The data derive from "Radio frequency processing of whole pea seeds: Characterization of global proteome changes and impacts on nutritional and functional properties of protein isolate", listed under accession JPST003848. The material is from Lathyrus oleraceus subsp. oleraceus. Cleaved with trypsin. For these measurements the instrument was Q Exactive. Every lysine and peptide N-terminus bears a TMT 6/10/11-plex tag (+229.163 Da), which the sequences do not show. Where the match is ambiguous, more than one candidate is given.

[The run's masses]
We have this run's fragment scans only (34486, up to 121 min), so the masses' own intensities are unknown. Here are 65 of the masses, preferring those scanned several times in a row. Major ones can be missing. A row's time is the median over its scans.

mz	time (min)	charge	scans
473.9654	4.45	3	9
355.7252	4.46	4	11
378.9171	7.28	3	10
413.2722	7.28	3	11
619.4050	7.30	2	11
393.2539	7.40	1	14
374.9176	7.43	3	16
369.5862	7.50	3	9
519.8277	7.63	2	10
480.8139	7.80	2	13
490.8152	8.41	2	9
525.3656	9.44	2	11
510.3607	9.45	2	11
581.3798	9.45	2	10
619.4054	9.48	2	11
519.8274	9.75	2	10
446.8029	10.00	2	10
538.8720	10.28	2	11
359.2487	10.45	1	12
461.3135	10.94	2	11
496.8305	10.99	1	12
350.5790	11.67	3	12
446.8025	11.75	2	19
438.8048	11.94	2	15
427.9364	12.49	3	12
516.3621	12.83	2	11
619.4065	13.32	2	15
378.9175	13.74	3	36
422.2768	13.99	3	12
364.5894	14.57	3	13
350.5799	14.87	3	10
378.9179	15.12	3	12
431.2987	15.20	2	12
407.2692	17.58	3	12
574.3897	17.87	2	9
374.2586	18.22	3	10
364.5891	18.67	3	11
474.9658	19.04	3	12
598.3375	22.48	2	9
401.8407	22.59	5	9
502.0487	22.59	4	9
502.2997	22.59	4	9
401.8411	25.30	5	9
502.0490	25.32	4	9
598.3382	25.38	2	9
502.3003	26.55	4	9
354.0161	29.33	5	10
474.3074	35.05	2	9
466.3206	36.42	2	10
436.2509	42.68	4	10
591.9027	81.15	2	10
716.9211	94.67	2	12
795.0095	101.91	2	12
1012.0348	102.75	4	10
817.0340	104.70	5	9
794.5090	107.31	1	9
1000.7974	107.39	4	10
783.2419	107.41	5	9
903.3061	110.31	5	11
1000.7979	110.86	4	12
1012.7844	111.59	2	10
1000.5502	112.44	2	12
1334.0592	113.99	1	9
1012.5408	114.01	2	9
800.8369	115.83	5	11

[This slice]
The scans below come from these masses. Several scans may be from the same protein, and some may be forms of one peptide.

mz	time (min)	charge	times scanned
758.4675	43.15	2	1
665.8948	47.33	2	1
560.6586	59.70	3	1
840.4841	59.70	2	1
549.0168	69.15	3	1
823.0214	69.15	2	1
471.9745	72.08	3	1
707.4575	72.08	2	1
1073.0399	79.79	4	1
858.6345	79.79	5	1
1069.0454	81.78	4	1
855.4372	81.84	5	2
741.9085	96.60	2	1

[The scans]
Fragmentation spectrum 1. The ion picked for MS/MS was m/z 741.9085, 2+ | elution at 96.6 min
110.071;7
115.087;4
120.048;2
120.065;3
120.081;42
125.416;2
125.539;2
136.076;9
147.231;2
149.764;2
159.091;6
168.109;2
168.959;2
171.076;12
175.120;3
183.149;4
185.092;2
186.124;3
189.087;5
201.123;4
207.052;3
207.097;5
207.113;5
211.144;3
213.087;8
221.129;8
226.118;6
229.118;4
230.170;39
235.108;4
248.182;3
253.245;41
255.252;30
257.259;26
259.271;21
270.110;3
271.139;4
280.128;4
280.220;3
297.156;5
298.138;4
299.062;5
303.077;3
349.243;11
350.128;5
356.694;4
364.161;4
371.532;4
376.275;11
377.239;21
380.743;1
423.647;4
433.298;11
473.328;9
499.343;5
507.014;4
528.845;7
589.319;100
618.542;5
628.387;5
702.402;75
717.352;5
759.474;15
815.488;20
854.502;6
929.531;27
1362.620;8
Suggested sequence: FPDILNVTFST
Confidence: 85%
Could also be: other, 15%
Source protein: NifU-like protein 1 (KIW84_030878, A0A9D5B039)
Fragment ions: 120.07 y(1); 120.08 F immonium; 185.09 int PD-CO; 189.09 y(2)-H2O; 201.12 int VT; 207.10 y(2); 207.11 int FS-CO; 213.09 int PD; 229.12 int DI; 230.17 whole tag; 235.11 int FS; 349.24 a(1); 377.24 b(1); 589.32 b(3); 702.40 b(4); 815.49 b(5); 929.53 b(6)

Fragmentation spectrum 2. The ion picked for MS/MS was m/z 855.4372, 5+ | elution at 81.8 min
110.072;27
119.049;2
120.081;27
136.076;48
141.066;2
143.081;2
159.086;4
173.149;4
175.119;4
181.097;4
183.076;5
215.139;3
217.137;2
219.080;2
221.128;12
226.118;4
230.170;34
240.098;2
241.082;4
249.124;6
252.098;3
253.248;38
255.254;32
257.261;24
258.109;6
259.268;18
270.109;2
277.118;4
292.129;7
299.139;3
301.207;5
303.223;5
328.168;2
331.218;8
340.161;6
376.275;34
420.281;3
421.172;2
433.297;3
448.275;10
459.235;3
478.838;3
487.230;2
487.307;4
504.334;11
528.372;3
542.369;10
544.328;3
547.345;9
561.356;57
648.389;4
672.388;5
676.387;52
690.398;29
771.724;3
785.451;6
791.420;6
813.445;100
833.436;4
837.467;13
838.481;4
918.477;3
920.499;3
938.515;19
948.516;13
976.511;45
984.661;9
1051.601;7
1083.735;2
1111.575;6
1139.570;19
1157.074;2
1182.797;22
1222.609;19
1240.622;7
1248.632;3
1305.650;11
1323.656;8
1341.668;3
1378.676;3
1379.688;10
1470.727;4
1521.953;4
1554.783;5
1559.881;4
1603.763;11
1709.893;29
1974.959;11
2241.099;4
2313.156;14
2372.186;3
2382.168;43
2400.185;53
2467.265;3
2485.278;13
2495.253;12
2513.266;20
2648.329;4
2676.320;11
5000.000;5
Suggested sequence: AFVEHYYTTFDTNRPGLASLYQEASMLTFEGQK
Confidence: 99%
Source protein: Nuclear transport factor 2B (KIW84_052903, A0A9D4WNU8)
Fragment ions: 110.07 H immonium; 120.08 F immonium; 136.08 Y immonium; 215.14 int LT; 219.08 int SM; 221.13 int TF-CO; 230.17 whole tag; 240.10 int QE-H2O; 249.12 int TF; 258.11 int QE; 277.12 int FE; 292.13 int YQ; 301.21 b(1); 376.28 y(1); 420.28 a(2); 421.17 int YQE; 448.28 b(2); 487.23 int DTNR; 487.31 y(2)-NH3; 504.33 y(2); 544.33 y(3)-NH3; 547.35 b(3); 561.36 y(3); 648.39 a(4); 672.39 y(4)-H2O; 676.39 b(4); 690.40 y(4); 771.72 b(18) 3+; 785.45 a(5); 813.45 b(5); 837.47 y(5); 920.50 y(6)-H2O; 938.52 y(6); 948.52 a(6); 976.51 b(6); 1051.60 y(7); 1111.58 a(7); 1139.57 b(7); 1157.07 b(18) 2+; 1222.61 b(8)-H2O; 1240.62 b(8); 1248.63 b(20)-NH3 2+; 1323.66 b(9)-H2O; 1341.67 b(9); 1470.73 b(10)-H2O; 1603.76 b(11); 1974.96 b(14); 2313.16 b(18); 2372.19 a(19); 2382.17 b(19)-H2O; 2400.19 b(19); 2485.28 a(20); 2495.25 b(20)-H2O; 2513.27 b(20); 2648.33 a(21); 2676.32 b(21)

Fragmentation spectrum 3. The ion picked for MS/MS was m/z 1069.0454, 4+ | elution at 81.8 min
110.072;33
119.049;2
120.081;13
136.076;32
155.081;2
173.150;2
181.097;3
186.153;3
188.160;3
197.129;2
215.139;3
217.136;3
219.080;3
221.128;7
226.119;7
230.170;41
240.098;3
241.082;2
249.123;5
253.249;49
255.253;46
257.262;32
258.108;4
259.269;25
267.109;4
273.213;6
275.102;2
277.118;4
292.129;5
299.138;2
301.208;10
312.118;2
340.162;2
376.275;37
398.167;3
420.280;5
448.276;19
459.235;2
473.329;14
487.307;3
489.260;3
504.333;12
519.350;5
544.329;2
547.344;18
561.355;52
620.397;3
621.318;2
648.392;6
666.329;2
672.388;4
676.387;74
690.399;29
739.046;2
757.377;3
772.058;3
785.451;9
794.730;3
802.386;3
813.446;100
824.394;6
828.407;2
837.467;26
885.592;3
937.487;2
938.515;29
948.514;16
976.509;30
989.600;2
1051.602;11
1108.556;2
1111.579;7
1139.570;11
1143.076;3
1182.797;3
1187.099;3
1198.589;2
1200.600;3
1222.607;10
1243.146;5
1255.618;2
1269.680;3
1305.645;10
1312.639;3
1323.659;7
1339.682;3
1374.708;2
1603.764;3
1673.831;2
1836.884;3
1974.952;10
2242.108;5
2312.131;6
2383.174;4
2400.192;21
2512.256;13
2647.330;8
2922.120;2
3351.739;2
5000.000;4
Same neutral mass as scan 2, at another charge and at about the same time. Recurring here: that scan's b(19), y(1), y(2), y(3), y(4), y(5), y(6) and y(7).
Suggested sequence: AFVEHYYTTFDTNRPGLASLYQEASMLTFEGQK
Confidence: 99%
Source protein: Nuclear transport factor 2B (KIW84_052903, A0A9D4WNU8)
Fragment ions: 110.07 H immonium; 120.08 F immonium; 136.08 Y immonium; 155.08 int PG; 197.13 int LT-H2O; 215.14 int LT; 219.08 int SM; 221.13 int TF-CO; 230.17 whole tag; 240.10 int QE-H2O; 249.12 int TF; 258.11 int QE; 267.11 int EH; 273.21 a(1); 277.12 int FE; 292.13 int YQ; 301.21 b(1); 376.28 y(1); 420.28 a(2); 448.28 b(2); 487.31 y(2)-NH3; 504.33 y(2); 519.35 a(3); 544.33 y(3)-NH3; 547.34 b(3); 561.36 y(3); 648.39 a(4); 672.39 y(4)-H2O; 676.39 b(4); 690.40 y(4); 785.45 a(5); 802.39 b(11) 2+; 813.45 b(5); 837.47 y(5); 937.49 y(14) 2+; 938.52 y(6); 948.51 a(6); 976.51 b(6); 1051.60 y(7); 1111.58 a(7); 1139.57 b(7); 1200.60 b(19) 2+; 1222.61 b(8)-H2O; 1269.68 y(9); 1323.66 b(9)-H2O; 1603.76 b(11); 1974.95 b(14); 2242.11 b(17); 2383.17 b(19)-NH3; 2400.19 b(19)

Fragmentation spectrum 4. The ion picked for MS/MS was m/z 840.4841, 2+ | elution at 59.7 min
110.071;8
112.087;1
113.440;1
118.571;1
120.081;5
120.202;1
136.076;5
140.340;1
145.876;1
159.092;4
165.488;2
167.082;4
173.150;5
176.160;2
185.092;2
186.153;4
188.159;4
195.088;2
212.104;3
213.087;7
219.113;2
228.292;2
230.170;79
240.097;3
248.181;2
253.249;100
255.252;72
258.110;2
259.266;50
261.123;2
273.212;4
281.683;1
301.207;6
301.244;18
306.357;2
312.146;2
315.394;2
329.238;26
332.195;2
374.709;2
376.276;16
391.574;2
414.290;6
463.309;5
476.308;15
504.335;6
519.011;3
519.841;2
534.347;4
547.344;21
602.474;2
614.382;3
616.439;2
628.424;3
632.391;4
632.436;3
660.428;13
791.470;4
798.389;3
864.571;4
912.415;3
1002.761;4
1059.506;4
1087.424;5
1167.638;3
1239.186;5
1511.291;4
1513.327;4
Suggested sequence: VFAIMEQQQK
Confidence: 99%
Source protein: Anticodon-binding domain-containing protein (KIW84_062289, A0A9D4W8E6)
Fragment ions: 120.08 F immonium; 230.17 whole tag; 301.24 a(1); 329.24 b(1); 332.20 int FAI; 376.28 y(1); 476.31 b(2); 504.34 y(2); 547.34 b(3); 614.38 y(3)-H2O; 632.39 y(3); 632.44 a(4); 660.43 b(4); 791.47 b(5)

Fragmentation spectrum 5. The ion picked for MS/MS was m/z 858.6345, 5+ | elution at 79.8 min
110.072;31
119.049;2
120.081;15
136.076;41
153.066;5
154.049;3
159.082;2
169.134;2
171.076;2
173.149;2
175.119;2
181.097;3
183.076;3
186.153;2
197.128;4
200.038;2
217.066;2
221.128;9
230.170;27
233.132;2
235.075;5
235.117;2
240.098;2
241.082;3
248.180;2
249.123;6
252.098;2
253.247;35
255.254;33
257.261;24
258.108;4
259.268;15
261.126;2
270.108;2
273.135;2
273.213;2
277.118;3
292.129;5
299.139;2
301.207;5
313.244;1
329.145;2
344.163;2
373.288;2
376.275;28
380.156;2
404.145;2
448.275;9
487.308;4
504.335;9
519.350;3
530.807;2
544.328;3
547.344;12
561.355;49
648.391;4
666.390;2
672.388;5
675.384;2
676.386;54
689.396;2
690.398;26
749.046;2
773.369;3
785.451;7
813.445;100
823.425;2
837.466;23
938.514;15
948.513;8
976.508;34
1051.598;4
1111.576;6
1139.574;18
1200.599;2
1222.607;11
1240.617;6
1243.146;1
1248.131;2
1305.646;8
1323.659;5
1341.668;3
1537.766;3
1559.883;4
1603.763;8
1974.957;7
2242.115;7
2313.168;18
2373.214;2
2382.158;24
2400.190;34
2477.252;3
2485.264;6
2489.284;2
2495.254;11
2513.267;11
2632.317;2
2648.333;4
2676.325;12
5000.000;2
Against scan 3, the neutral mass is about 15.98 Da heavier. The peaks in common include scan 3's b(19) 2+, y(1), y(2), y(3), y(4), y(5), y(6) and y(7).
Suggested sequence: AFVEHYYTTFDTNRPGLASLYQEASM[Oxidation]LTFEGQK
Confidence: 99%
Source protein: Nuclear transport factor 2B (KIW84_052903, A0A9D4WNU8)
Fragment ions: 110.07 H immonium; 120.08 F immonium; 136.08 Y immonium; 217.07 int SM[Oxidation]-H2O; 221.13 int TF-CO; 230.17 whole tag; 233.13 int M[Oxidation]L-CO; 235.08 int SM[Oxidation]; 240.10 int QE-H2O; 249.12 int TF; 258.11 int QE; 261.13 int M[Oxidation]L; 273.21 a(1); 277.12 int FE; 292.13 int YQ; 301.21 b(1); 329.15 int QEA; 376.28 y(1); 448.28 b(2); 487.31 y(2)-NH3; 504.34 y(2); 519.35 a(3); 544.33 y(3)-NH3; 547.34 b(3); 561.36 y(3); 648.39 a(4); 672.39 y(4)-H2O; 676.39 b(4); 690.40 y(4); 785.45 a(5); 813.45 b(5); 837.47 y(5); 938.51 y(6); 948.51 a(6); 976.51 b(6); 1051.60 y(7); 1111.58 a(7); 1139.57 b(7); 1200.60 b(19) 2+; 1222.61 b(8)-H2O; 1240.62 b(8); 1248.13 b(20)-H2O 2+; 1323.66 b(9)-H2O; 1341.67 b(9); 1603.76 b(11); 1974.96 b(14); 2242.12 b(17); 2313.17 b(18); 2382.16 b(19)-H2O; 2400.19 b(19); 2485.26 a(20); 2495.25 b(20)-H2O; 2513.27 b(20); 2648.33 a(21); 2676.33 b(21)

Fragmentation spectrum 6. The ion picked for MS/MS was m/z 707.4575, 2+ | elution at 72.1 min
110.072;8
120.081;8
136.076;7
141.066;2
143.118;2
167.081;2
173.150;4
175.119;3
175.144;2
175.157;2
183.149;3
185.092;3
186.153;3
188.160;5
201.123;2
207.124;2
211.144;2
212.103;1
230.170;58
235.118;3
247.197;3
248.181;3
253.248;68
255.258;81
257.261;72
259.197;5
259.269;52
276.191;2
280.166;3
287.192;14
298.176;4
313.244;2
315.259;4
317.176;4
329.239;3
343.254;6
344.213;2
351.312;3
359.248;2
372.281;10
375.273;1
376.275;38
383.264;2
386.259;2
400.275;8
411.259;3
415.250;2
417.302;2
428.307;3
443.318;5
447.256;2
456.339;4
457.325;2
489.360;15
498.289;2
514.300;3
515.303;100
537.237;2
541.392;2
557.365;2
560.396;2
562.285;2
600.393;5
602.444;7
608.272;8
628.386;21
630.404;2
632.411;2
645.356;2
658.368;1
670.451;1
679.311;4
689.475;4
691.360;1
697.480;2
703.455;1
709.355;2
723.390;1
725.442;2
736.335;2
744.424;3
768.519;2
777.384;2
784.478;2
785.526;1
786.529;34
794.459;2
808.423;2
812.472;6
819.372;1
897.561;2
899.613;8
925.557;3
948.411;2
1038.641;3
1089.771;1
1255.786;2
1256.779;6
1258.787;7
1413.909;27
Suggested sequence: GIDIPSLLK
Confidence: 80%
Could also be: GLDIPSLLK, 20%
Source protein: Glutamate dehydrogenase (KIW84_032986, A0A9D4XVG4)
Fragment ions for the first candidate: 230.17 whole tag; 259.20 a(1); 280.17 int IPS-H2O; 287.19 b(1); 298.18 int IPS; 359.25 y(1)-NH3; 372.28 a(2); 376.28 y(1); 400.28 b(2); 411.26 int IPSL; 489.36 y(2); 515.30 b(3); 600.39 a(4); 602.44 y(3); 628.39 b(4); 689.48 y(4); 725.44 b(5); 768.52 y(5)-H2O; 784.48 a(6); 786.53 y(5); 794.46 b(6)-H2O; 812.47 b(6); 897.56 a(7); 899.61 y(6); 925.56 b(7); 1038.64 b(8); 1413.91 precursor

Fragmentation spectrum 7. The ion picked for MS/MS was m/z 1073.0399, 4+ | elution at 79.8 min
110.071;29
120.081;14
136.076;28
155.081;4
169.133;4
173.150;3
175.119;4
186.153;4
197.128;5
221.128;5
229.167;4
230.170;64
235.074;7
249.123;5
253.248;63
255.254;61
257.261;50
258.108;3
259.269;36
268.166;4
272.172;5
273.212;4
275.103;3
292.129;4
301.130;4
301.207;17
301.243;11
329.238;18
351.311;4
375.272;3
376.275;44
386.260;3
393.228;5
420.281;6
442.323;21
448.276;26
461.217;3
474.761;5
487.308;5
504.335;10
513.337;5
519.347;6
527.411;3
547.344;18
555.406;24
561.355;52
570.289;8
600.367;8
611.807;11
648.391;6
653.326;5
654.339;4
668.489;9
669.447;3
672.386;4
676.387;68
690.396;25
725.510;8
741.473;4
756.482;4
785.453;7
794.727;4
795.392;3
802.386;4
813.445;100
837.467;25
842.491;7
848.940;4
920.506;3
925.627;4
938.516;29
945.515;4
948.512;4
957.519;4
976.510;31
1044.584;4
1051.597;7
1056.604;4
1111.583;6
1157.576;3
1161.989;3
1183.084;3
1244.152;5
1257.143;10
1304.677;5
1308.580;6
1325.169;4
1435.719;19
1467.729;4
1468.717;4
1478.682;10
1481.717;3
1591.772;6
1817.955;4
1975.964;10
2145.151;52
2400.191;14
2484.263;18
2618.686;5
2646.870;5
The same neutral mass as scan 5, in a different charge state and at about the same time. Recurring here: scan 5's b(19), y(1), y(2), y(3), y(4), y(5), y(6) and y(7).
Suggested sequence: AFVEHYYTTFDTNRPGLASLYQEASM[Oxidation]LTFEGQK
Confidence: 99%
Source protein: Nuclear transport factor 2B (KIW84_052903, A0A9D4WNU8)
Fragment ions: 110.07 H immonium; 120.08 F immonium; 136.08 Y immonium; 155.08 int PG; 221.13 int TF-CO; 230.17 whole tag; 235.07 int SM[Oxidation]; 249.12 int TF; 258.11 int QE; 268.17 int PGL; 273.21 a(1); 292.13 int YQ; 301.13 int HY; 301.21 b(1); 376.28 y(1); 420.28 a(2); 448.28 b(2); 487.31 y(2)-NH3; 504.34 y(2); 519.35 a(3); 547.34 b(3); 561.36 y(3); 570.29 b(7) 2+; 611.81 b(8)-H2O 2+; 648.39 a(4); 672.39 y(4)-H2O; 676.39 b(4); 690.40 y(4); 785.45 a(5); 802.39 b(11) 2+; 813.45 b(5); 837.47 y(5); 920.51 y(6)-H2O; 938.52 y(6); 948.51 a(6); 976.51 b(6); 1051.60 y(7); 1257.14 b(20) 2+; 1467.73 y(11)-H2O; 1468.72 y(11)-NH3; 2400.19 b(19)

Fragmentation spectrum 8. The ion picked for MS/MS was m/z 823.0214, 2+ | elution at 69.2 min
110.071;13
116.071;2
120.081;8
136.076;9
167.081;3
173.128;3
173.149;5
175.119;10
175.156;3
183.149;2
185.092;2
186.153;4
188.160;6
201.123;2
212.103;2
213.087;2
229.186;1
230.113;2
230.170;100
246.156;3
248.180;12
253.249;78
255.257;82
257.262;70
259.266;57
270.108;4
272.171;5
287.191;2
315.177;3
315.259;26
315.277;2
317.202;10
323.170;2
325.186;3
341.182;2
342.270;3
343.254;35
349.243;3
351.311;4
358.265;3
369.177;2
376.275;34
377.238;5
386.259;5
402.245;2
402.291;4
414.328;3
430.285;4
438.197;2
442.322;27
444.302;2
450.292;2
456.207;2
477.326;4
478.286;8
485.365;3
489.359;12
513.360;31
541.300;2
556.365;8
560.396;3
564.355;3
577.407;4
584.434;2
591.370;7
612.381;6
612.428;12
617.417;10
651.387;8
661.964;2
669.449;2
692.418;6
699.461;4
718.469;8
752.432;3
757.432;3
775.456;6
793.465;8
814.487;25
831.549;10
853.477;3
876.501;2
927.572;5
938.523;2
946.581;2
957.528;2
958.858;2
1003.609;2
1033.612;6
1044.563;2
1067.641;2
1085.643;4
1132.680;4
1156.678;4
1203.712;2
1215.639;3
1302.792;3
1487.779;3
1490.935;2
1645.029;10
Suggested sequence: IVAVSDITGAIK
Confidence: 99%
Source protein: Glutamate dehydrogenase (KIW84_032986, A0A9D4XVG4)
Fragment ions: 212.10 int TGA-H2O; 230.11 int TGA; 230.17 whole tag; 315.26 a(1); 343.25 b(1); 358.27 y(1)-H2O; 376.28 y(1); 414.33 a(2); 442.32 b(2); 485.37 a(3); 489.36 y(2); 513.36 b(3); 560.40 y(3); 584.43 a(4); 612.43 b(4); 617.42 y(4); 699.46 b(5); 718.47 y(5); 814.49 b(6); 831.55 y(6); 927.57 b(7); 946.58 y(7); 1033.61 y(8); 1085.64 b(9); 1132.68 y(9); 1156.68 b(10); 1203.71 y(10); 1302.79 y(11); 1645.03 precursor

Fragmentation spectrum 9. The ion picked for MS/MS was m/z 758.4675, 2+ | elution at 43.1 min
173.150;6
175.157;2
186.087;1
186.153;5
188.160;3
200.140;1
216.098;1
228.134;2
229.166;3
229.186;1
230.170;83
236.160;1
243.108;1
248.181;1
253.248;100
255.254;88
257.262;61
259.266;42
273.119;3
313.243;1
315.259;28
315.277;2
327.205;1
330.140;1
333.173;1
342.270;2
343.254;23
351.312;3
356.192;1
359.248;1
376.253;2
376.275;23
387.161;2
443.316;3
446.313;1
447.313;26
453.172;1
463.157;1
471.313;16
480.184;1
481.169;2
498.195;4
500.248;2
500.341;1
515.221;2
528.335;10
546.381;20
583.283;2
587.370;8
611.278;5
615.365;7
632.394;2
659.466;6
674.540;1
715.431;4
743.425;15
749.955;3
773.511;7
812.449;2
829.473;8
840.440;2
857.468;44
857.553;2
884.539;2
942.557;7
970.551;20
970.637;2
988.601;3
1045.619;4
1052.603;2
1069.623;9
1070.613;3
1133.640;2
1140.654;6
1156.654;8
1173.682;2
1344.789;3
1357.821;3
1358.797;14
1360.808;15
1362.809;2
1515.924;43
Suggested sequence: IQGSQNIVAK
Confidence: 99%
Source protein: Nuclear transport factor 2B (KIW84_052903, A0A9D4WNU8)
Fragment ions: 230.17 whole tag; 273.12 int QGS; 315.26 a(1); 327.21 int NIV; 330.14 int SQN; 343.25 b(1); 356.19 int QNI; 359.25 y(1)-NH3; 376.28 y(1); 387.16 int GSQN; 443.32 a(2); 447.31 y(2); 471.31 b(2); 500.34 a(3); 528.34 b(3); 546.38 y(3); 587.37 a(4); 615.37 b(4); 659.47 y(4); 715.43 a(5); 743.43 b(5); 749.96 precursor-NH3 2+; 773.51 y(5); 829.47 a(6); 840.44 b(6)-NH3; 857.47 b(6); 884.54 y(6)-NH3; 942.56 a(7); 970.55 b(7); 988.60 y(7); 1045.62 y(8); 1052.60 b(8)-NH3; 1069.62 b(8); 1140.65 b(9); 1156.65 y(9)-NH3; 1173.68 y(9); 1515.92 precursor

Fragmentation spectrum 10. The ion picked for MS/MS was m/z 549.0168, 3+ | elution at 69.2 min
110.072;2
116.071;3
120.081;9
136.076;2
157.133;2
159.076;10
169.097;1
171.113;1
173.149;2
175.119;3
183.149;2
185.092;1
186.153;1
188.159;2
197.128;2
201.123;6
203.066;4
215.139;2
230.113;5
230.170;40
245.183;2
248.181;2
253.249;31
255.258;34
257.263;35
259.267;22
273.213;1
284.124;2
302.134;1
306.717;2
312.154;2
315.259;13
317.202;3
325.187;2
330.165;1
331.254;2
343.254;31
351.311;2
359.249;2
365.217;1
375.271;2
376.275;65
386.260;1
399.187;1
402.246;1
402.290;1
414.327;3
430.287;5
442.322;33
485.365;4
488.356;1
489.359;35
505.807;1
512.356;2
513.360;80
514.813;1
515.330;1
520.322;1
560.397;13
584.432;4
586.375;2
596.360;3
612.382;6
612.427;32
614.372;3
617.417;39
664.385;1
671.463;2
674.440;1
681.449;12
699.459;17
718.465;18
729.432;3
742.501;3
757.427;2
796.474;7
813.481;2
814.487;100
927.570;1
The same neutral mass as scan 8, at another charge and at about the same time. Recurring here: that scan's b(5), b(6), b(7), y(1), y(2), y(3), y(4) and y(5).
Suggested sequence: IVAVSDITGAIK
Confidence: 99%
Source protein: Glutamate dehydrogenase (KIW84_032986, A0A9D4XVG4)
Fragment ions: 159.08 int TG; 171.11 int VA; 197.13 int IT-H2O; 203.07 int SD; 215.14 int IT; 230.11 int TGA; 230.17 whole tag; 245.18 y(2) 2+; 284.12 int VSD-H2O; 302.13 int VSD; 312.15 int DIT-H2O; 315.26 a(1); 330.17 int DIT; 343.25 b(1); 359.25 y(1)-NH3; 376.28 y(1); 414.33 a(2); 442.32 b(2); 485.37 a(3); 489.36 y(2); 513.36 b(3); 560.40 y(3); 584.43 a(4); 612.43 b(4); 617.42 y(4); 671.46 a(5); 681.45 b(5)-H2O; 699.46 b(5); 718.47 y(5); 796.47 b(6)-H2O; 814.49 b(6); 927.57 b(7)

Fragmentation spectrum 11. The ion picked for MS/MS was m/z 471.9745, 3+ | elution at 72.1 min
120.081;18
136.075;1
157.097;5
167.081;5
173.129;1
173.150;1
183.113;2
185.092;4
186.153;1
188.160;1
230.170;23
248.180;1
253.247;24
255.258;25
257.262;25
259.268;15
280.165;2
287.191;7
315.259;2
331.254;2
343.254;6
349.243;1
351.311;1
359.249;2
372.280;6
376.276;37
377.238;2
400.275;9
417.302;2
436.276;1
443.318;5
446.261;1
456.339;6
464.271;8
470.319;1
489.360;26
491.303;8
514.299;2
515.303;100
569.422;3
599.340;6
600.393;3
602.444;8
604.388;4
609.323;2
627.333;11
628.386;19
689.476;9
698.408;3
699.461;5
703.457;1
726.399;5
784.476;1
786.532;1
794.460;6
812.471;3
Suggested sequence: GIDIPSLLK
Confidence: 80%
Could also be: GLDIPSLLK, 20%
Source protein: Glutamate dehydrogenase (KIW84_032986, A0A9D4XVG4)
Fragment ions for the first candidate: 157.10 int PS-CO; 167.08 int PS-H2O; 185.09 int PS; 230.17 whole tag; 287.19 b(1); 359.25 y(1)-NH3; 372.28 a(2); 376.28 y(1); 400.28 b(2); 489.36 y(2); 515.30 b(3); 600.39 a(4); 602.44 y(3); 628.39 b(4); 689.48 y(4); 784.48 a(6); 786.53 y(5); 794.46 b(6)-H2O; 812.47 b(6)

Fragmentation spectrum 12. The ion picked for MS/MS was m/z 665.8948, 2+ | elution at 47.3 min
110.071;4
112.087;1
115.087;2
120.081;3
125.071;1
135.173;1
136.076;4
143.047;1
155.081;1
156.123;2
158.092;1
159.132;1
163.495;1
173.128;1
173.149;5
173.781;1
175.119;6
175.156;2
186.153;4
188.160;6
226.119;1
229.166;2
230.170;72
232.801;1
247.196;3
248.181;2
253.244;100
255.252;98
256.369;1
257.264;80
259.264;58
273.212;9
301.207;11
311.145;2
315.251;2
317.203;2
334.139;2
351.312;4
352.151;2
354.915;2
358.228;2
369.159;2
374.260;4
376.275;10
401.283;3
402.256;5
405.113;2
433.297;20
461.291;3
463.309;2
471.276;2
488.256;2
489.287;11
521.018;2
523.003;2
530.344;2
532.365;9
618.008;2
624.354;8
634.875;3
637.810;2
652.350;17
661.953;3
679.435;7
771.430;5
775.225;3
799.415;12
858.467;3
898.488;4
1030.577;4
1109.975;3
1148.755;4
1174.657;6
Suggested sequence: ATSYFVGK
Confidence: 99%
Source protein: TF-B3 domain-containing protein (KIW84_060281, A0A9D4VZ93)
Fragment ions: 120.08 F immonium; 136.08 Y immonium; 230.17 whole tag; 273.21 a(1); 301.21 b(1); 374.26 a(2); 376.28 y(1); 402.26 b(2); 433.30 y(2); 461.29 a(3); 471.28 b(3)-H2O; 489.29 b(3); 532.37 y(3); 624.35 a(4); 652.35 b(4); 679.44 y(4); 799.42 b(5); 898.49 b(6); 1030.58 y(7)

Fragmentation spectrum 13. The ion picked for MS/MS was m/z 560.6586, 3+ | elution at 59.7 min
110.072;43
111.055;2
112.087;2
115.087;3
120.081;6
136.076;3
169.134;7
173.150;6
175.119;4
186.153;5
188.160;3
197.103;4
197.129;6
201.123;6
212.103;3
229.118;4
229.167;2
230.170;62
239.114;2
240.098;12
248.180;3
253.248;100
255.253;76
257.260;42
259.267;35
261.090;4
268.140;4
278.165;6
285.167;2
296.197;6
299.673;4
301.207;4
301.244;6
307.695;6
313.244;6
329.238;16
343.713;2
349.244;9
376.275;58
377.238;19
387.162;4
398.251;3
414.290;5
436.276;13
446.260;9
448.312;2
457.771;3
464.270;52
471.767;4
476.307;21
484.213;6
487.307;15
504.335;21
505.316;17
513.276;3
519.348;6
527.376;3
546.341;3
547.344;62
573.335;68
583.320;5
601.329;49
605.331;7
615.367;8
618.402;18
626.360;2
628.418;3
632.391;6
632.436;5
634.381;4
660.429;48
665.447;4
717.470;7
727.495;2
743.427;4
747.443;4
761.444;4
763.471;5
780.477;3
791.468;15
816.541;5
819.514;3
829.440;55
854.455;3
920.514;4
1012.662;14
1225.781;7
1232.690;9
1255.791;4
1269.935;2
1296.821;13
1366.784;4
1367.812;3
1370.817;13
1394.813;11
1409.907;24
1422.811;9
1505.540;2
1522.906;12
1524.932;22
The same neutral mass as scan 4, in a different charge state and at about the same time. Recurring here: that scan's b(1), b(2), b(3), b(4), b(5), y(1), y(2) and y(3).
Suggested sequence: VFAIMEQQQK
Confidence: 99%
Source protein: Anticodon-binding domain-containing protein (KIW84_062289, A0A9D4W8E6)
Fragment ions: 120.08 F immonium; 230.17 whole tag; 301.24 a(1); 329.24 b(1); 376.28 y(1); 448.31 a(2); 476.31 b(2); 487.31 y(2)-NH3; 504.34 y(2); 519.35 a(3); 547.34 b(3); 615.37 y(3)-NH3; 632.39 y(3); 632.44 a(4); 660.43 b(4); 743.43 y(4)-NH3; 763.47 a(5); 791.47 b(5); 920.51 b(6)
Probably co-isolated: FSHLDIAGRPVVVLEK (4+), giving 464.27 b(2); 505.32 y(2); 601.33 b(3); 618.40 y(3); 717.47 y(4); 816.54 y(5); 829.44 b(5); 1012.66 y(7); 1225.78 y(9); 1296.82 y(10); 1409.91 y(11); 1422.81 b(11); 1524.93 y(12)

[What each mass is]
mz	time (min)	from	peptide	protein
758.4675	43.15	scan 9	IQGSQNIVAK	Nuclear transport factor 2B (A0A9D4WNU8)
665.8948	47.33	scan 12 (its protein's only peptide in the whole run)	ATSYFVGK	TF-B3 domain-containing protein (A0A9D4VZ93) (rests on one peptide)
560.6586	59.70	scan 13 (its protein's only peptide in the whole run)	VFAIMEQQQK	Anticodon-binding domain-containing protein (A0A9D4W8E6) (rests on one peptide)
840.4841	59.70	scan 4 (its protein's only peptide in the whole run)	VFAIMEQQQK	Anticodon-binding domain-containing protein (A0A9D4W8E6) (rests on one peptide)
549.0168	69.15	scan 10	IVAVSDITGAIK	Glutamate dehydrogenase (A0A9D4XVG4)
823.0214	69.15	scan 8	IVAVSDITGAIK	Glutamate dehydrogenase (A0A9D4XVG4)
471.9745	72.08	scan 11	GIDIPSLLK (I or L uncertain)	Glutamate dehydrogenase (A0A9D4XVG4)
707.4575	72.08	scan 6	GIDIPSLLK (I or L uncertain)	Glutamate dehydrogenase (A0A9D4XVG4)
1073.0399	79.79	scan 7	AFVEHYYTTFDTNRPGLASLYQEASM[Oxidation]LTFEGQK	Nuclear transport factor 2B (A0A9D4WNU8)
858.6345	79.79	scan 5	AFVEHYYTTFDTNRPGLASLYQEASM[Oxidation]LTFEGQK	Nuclear transport factor 2B (A0A9D4WNU8)
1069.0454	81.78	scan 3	AFVEHYYTTFDTNRPGLASLYQEASMLTFEGQK	Nuclear transport factor 2B (A0A9D4WNU8)
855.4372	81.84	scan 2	AFVEHYYTTFDTNRPGLASLYQEASMLTFEGQK	Nuclear transport factor 2B (A0A9D4WNU8)
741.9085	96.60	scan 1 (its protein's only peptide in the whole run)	FPDILNVTFST	NifU-like protein 1 (A0A9D5B039) (rests on one peptide)

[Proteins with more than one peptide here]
- Scans 2, 3, 5, 7 and 9: 2 peptides of Nuclear transport factor 2B (KIW84_052903, A0A9D4WNU8). These scans cover residues 9-51 of its 123 residues.
- Scans 6, 8, 10 and 11: 2 peptides of Glutamate dehydrogenase (KIW84_032986, A0A9D4XVG4). These scans cover residues 232-243 and 247-255 of its 411 residues.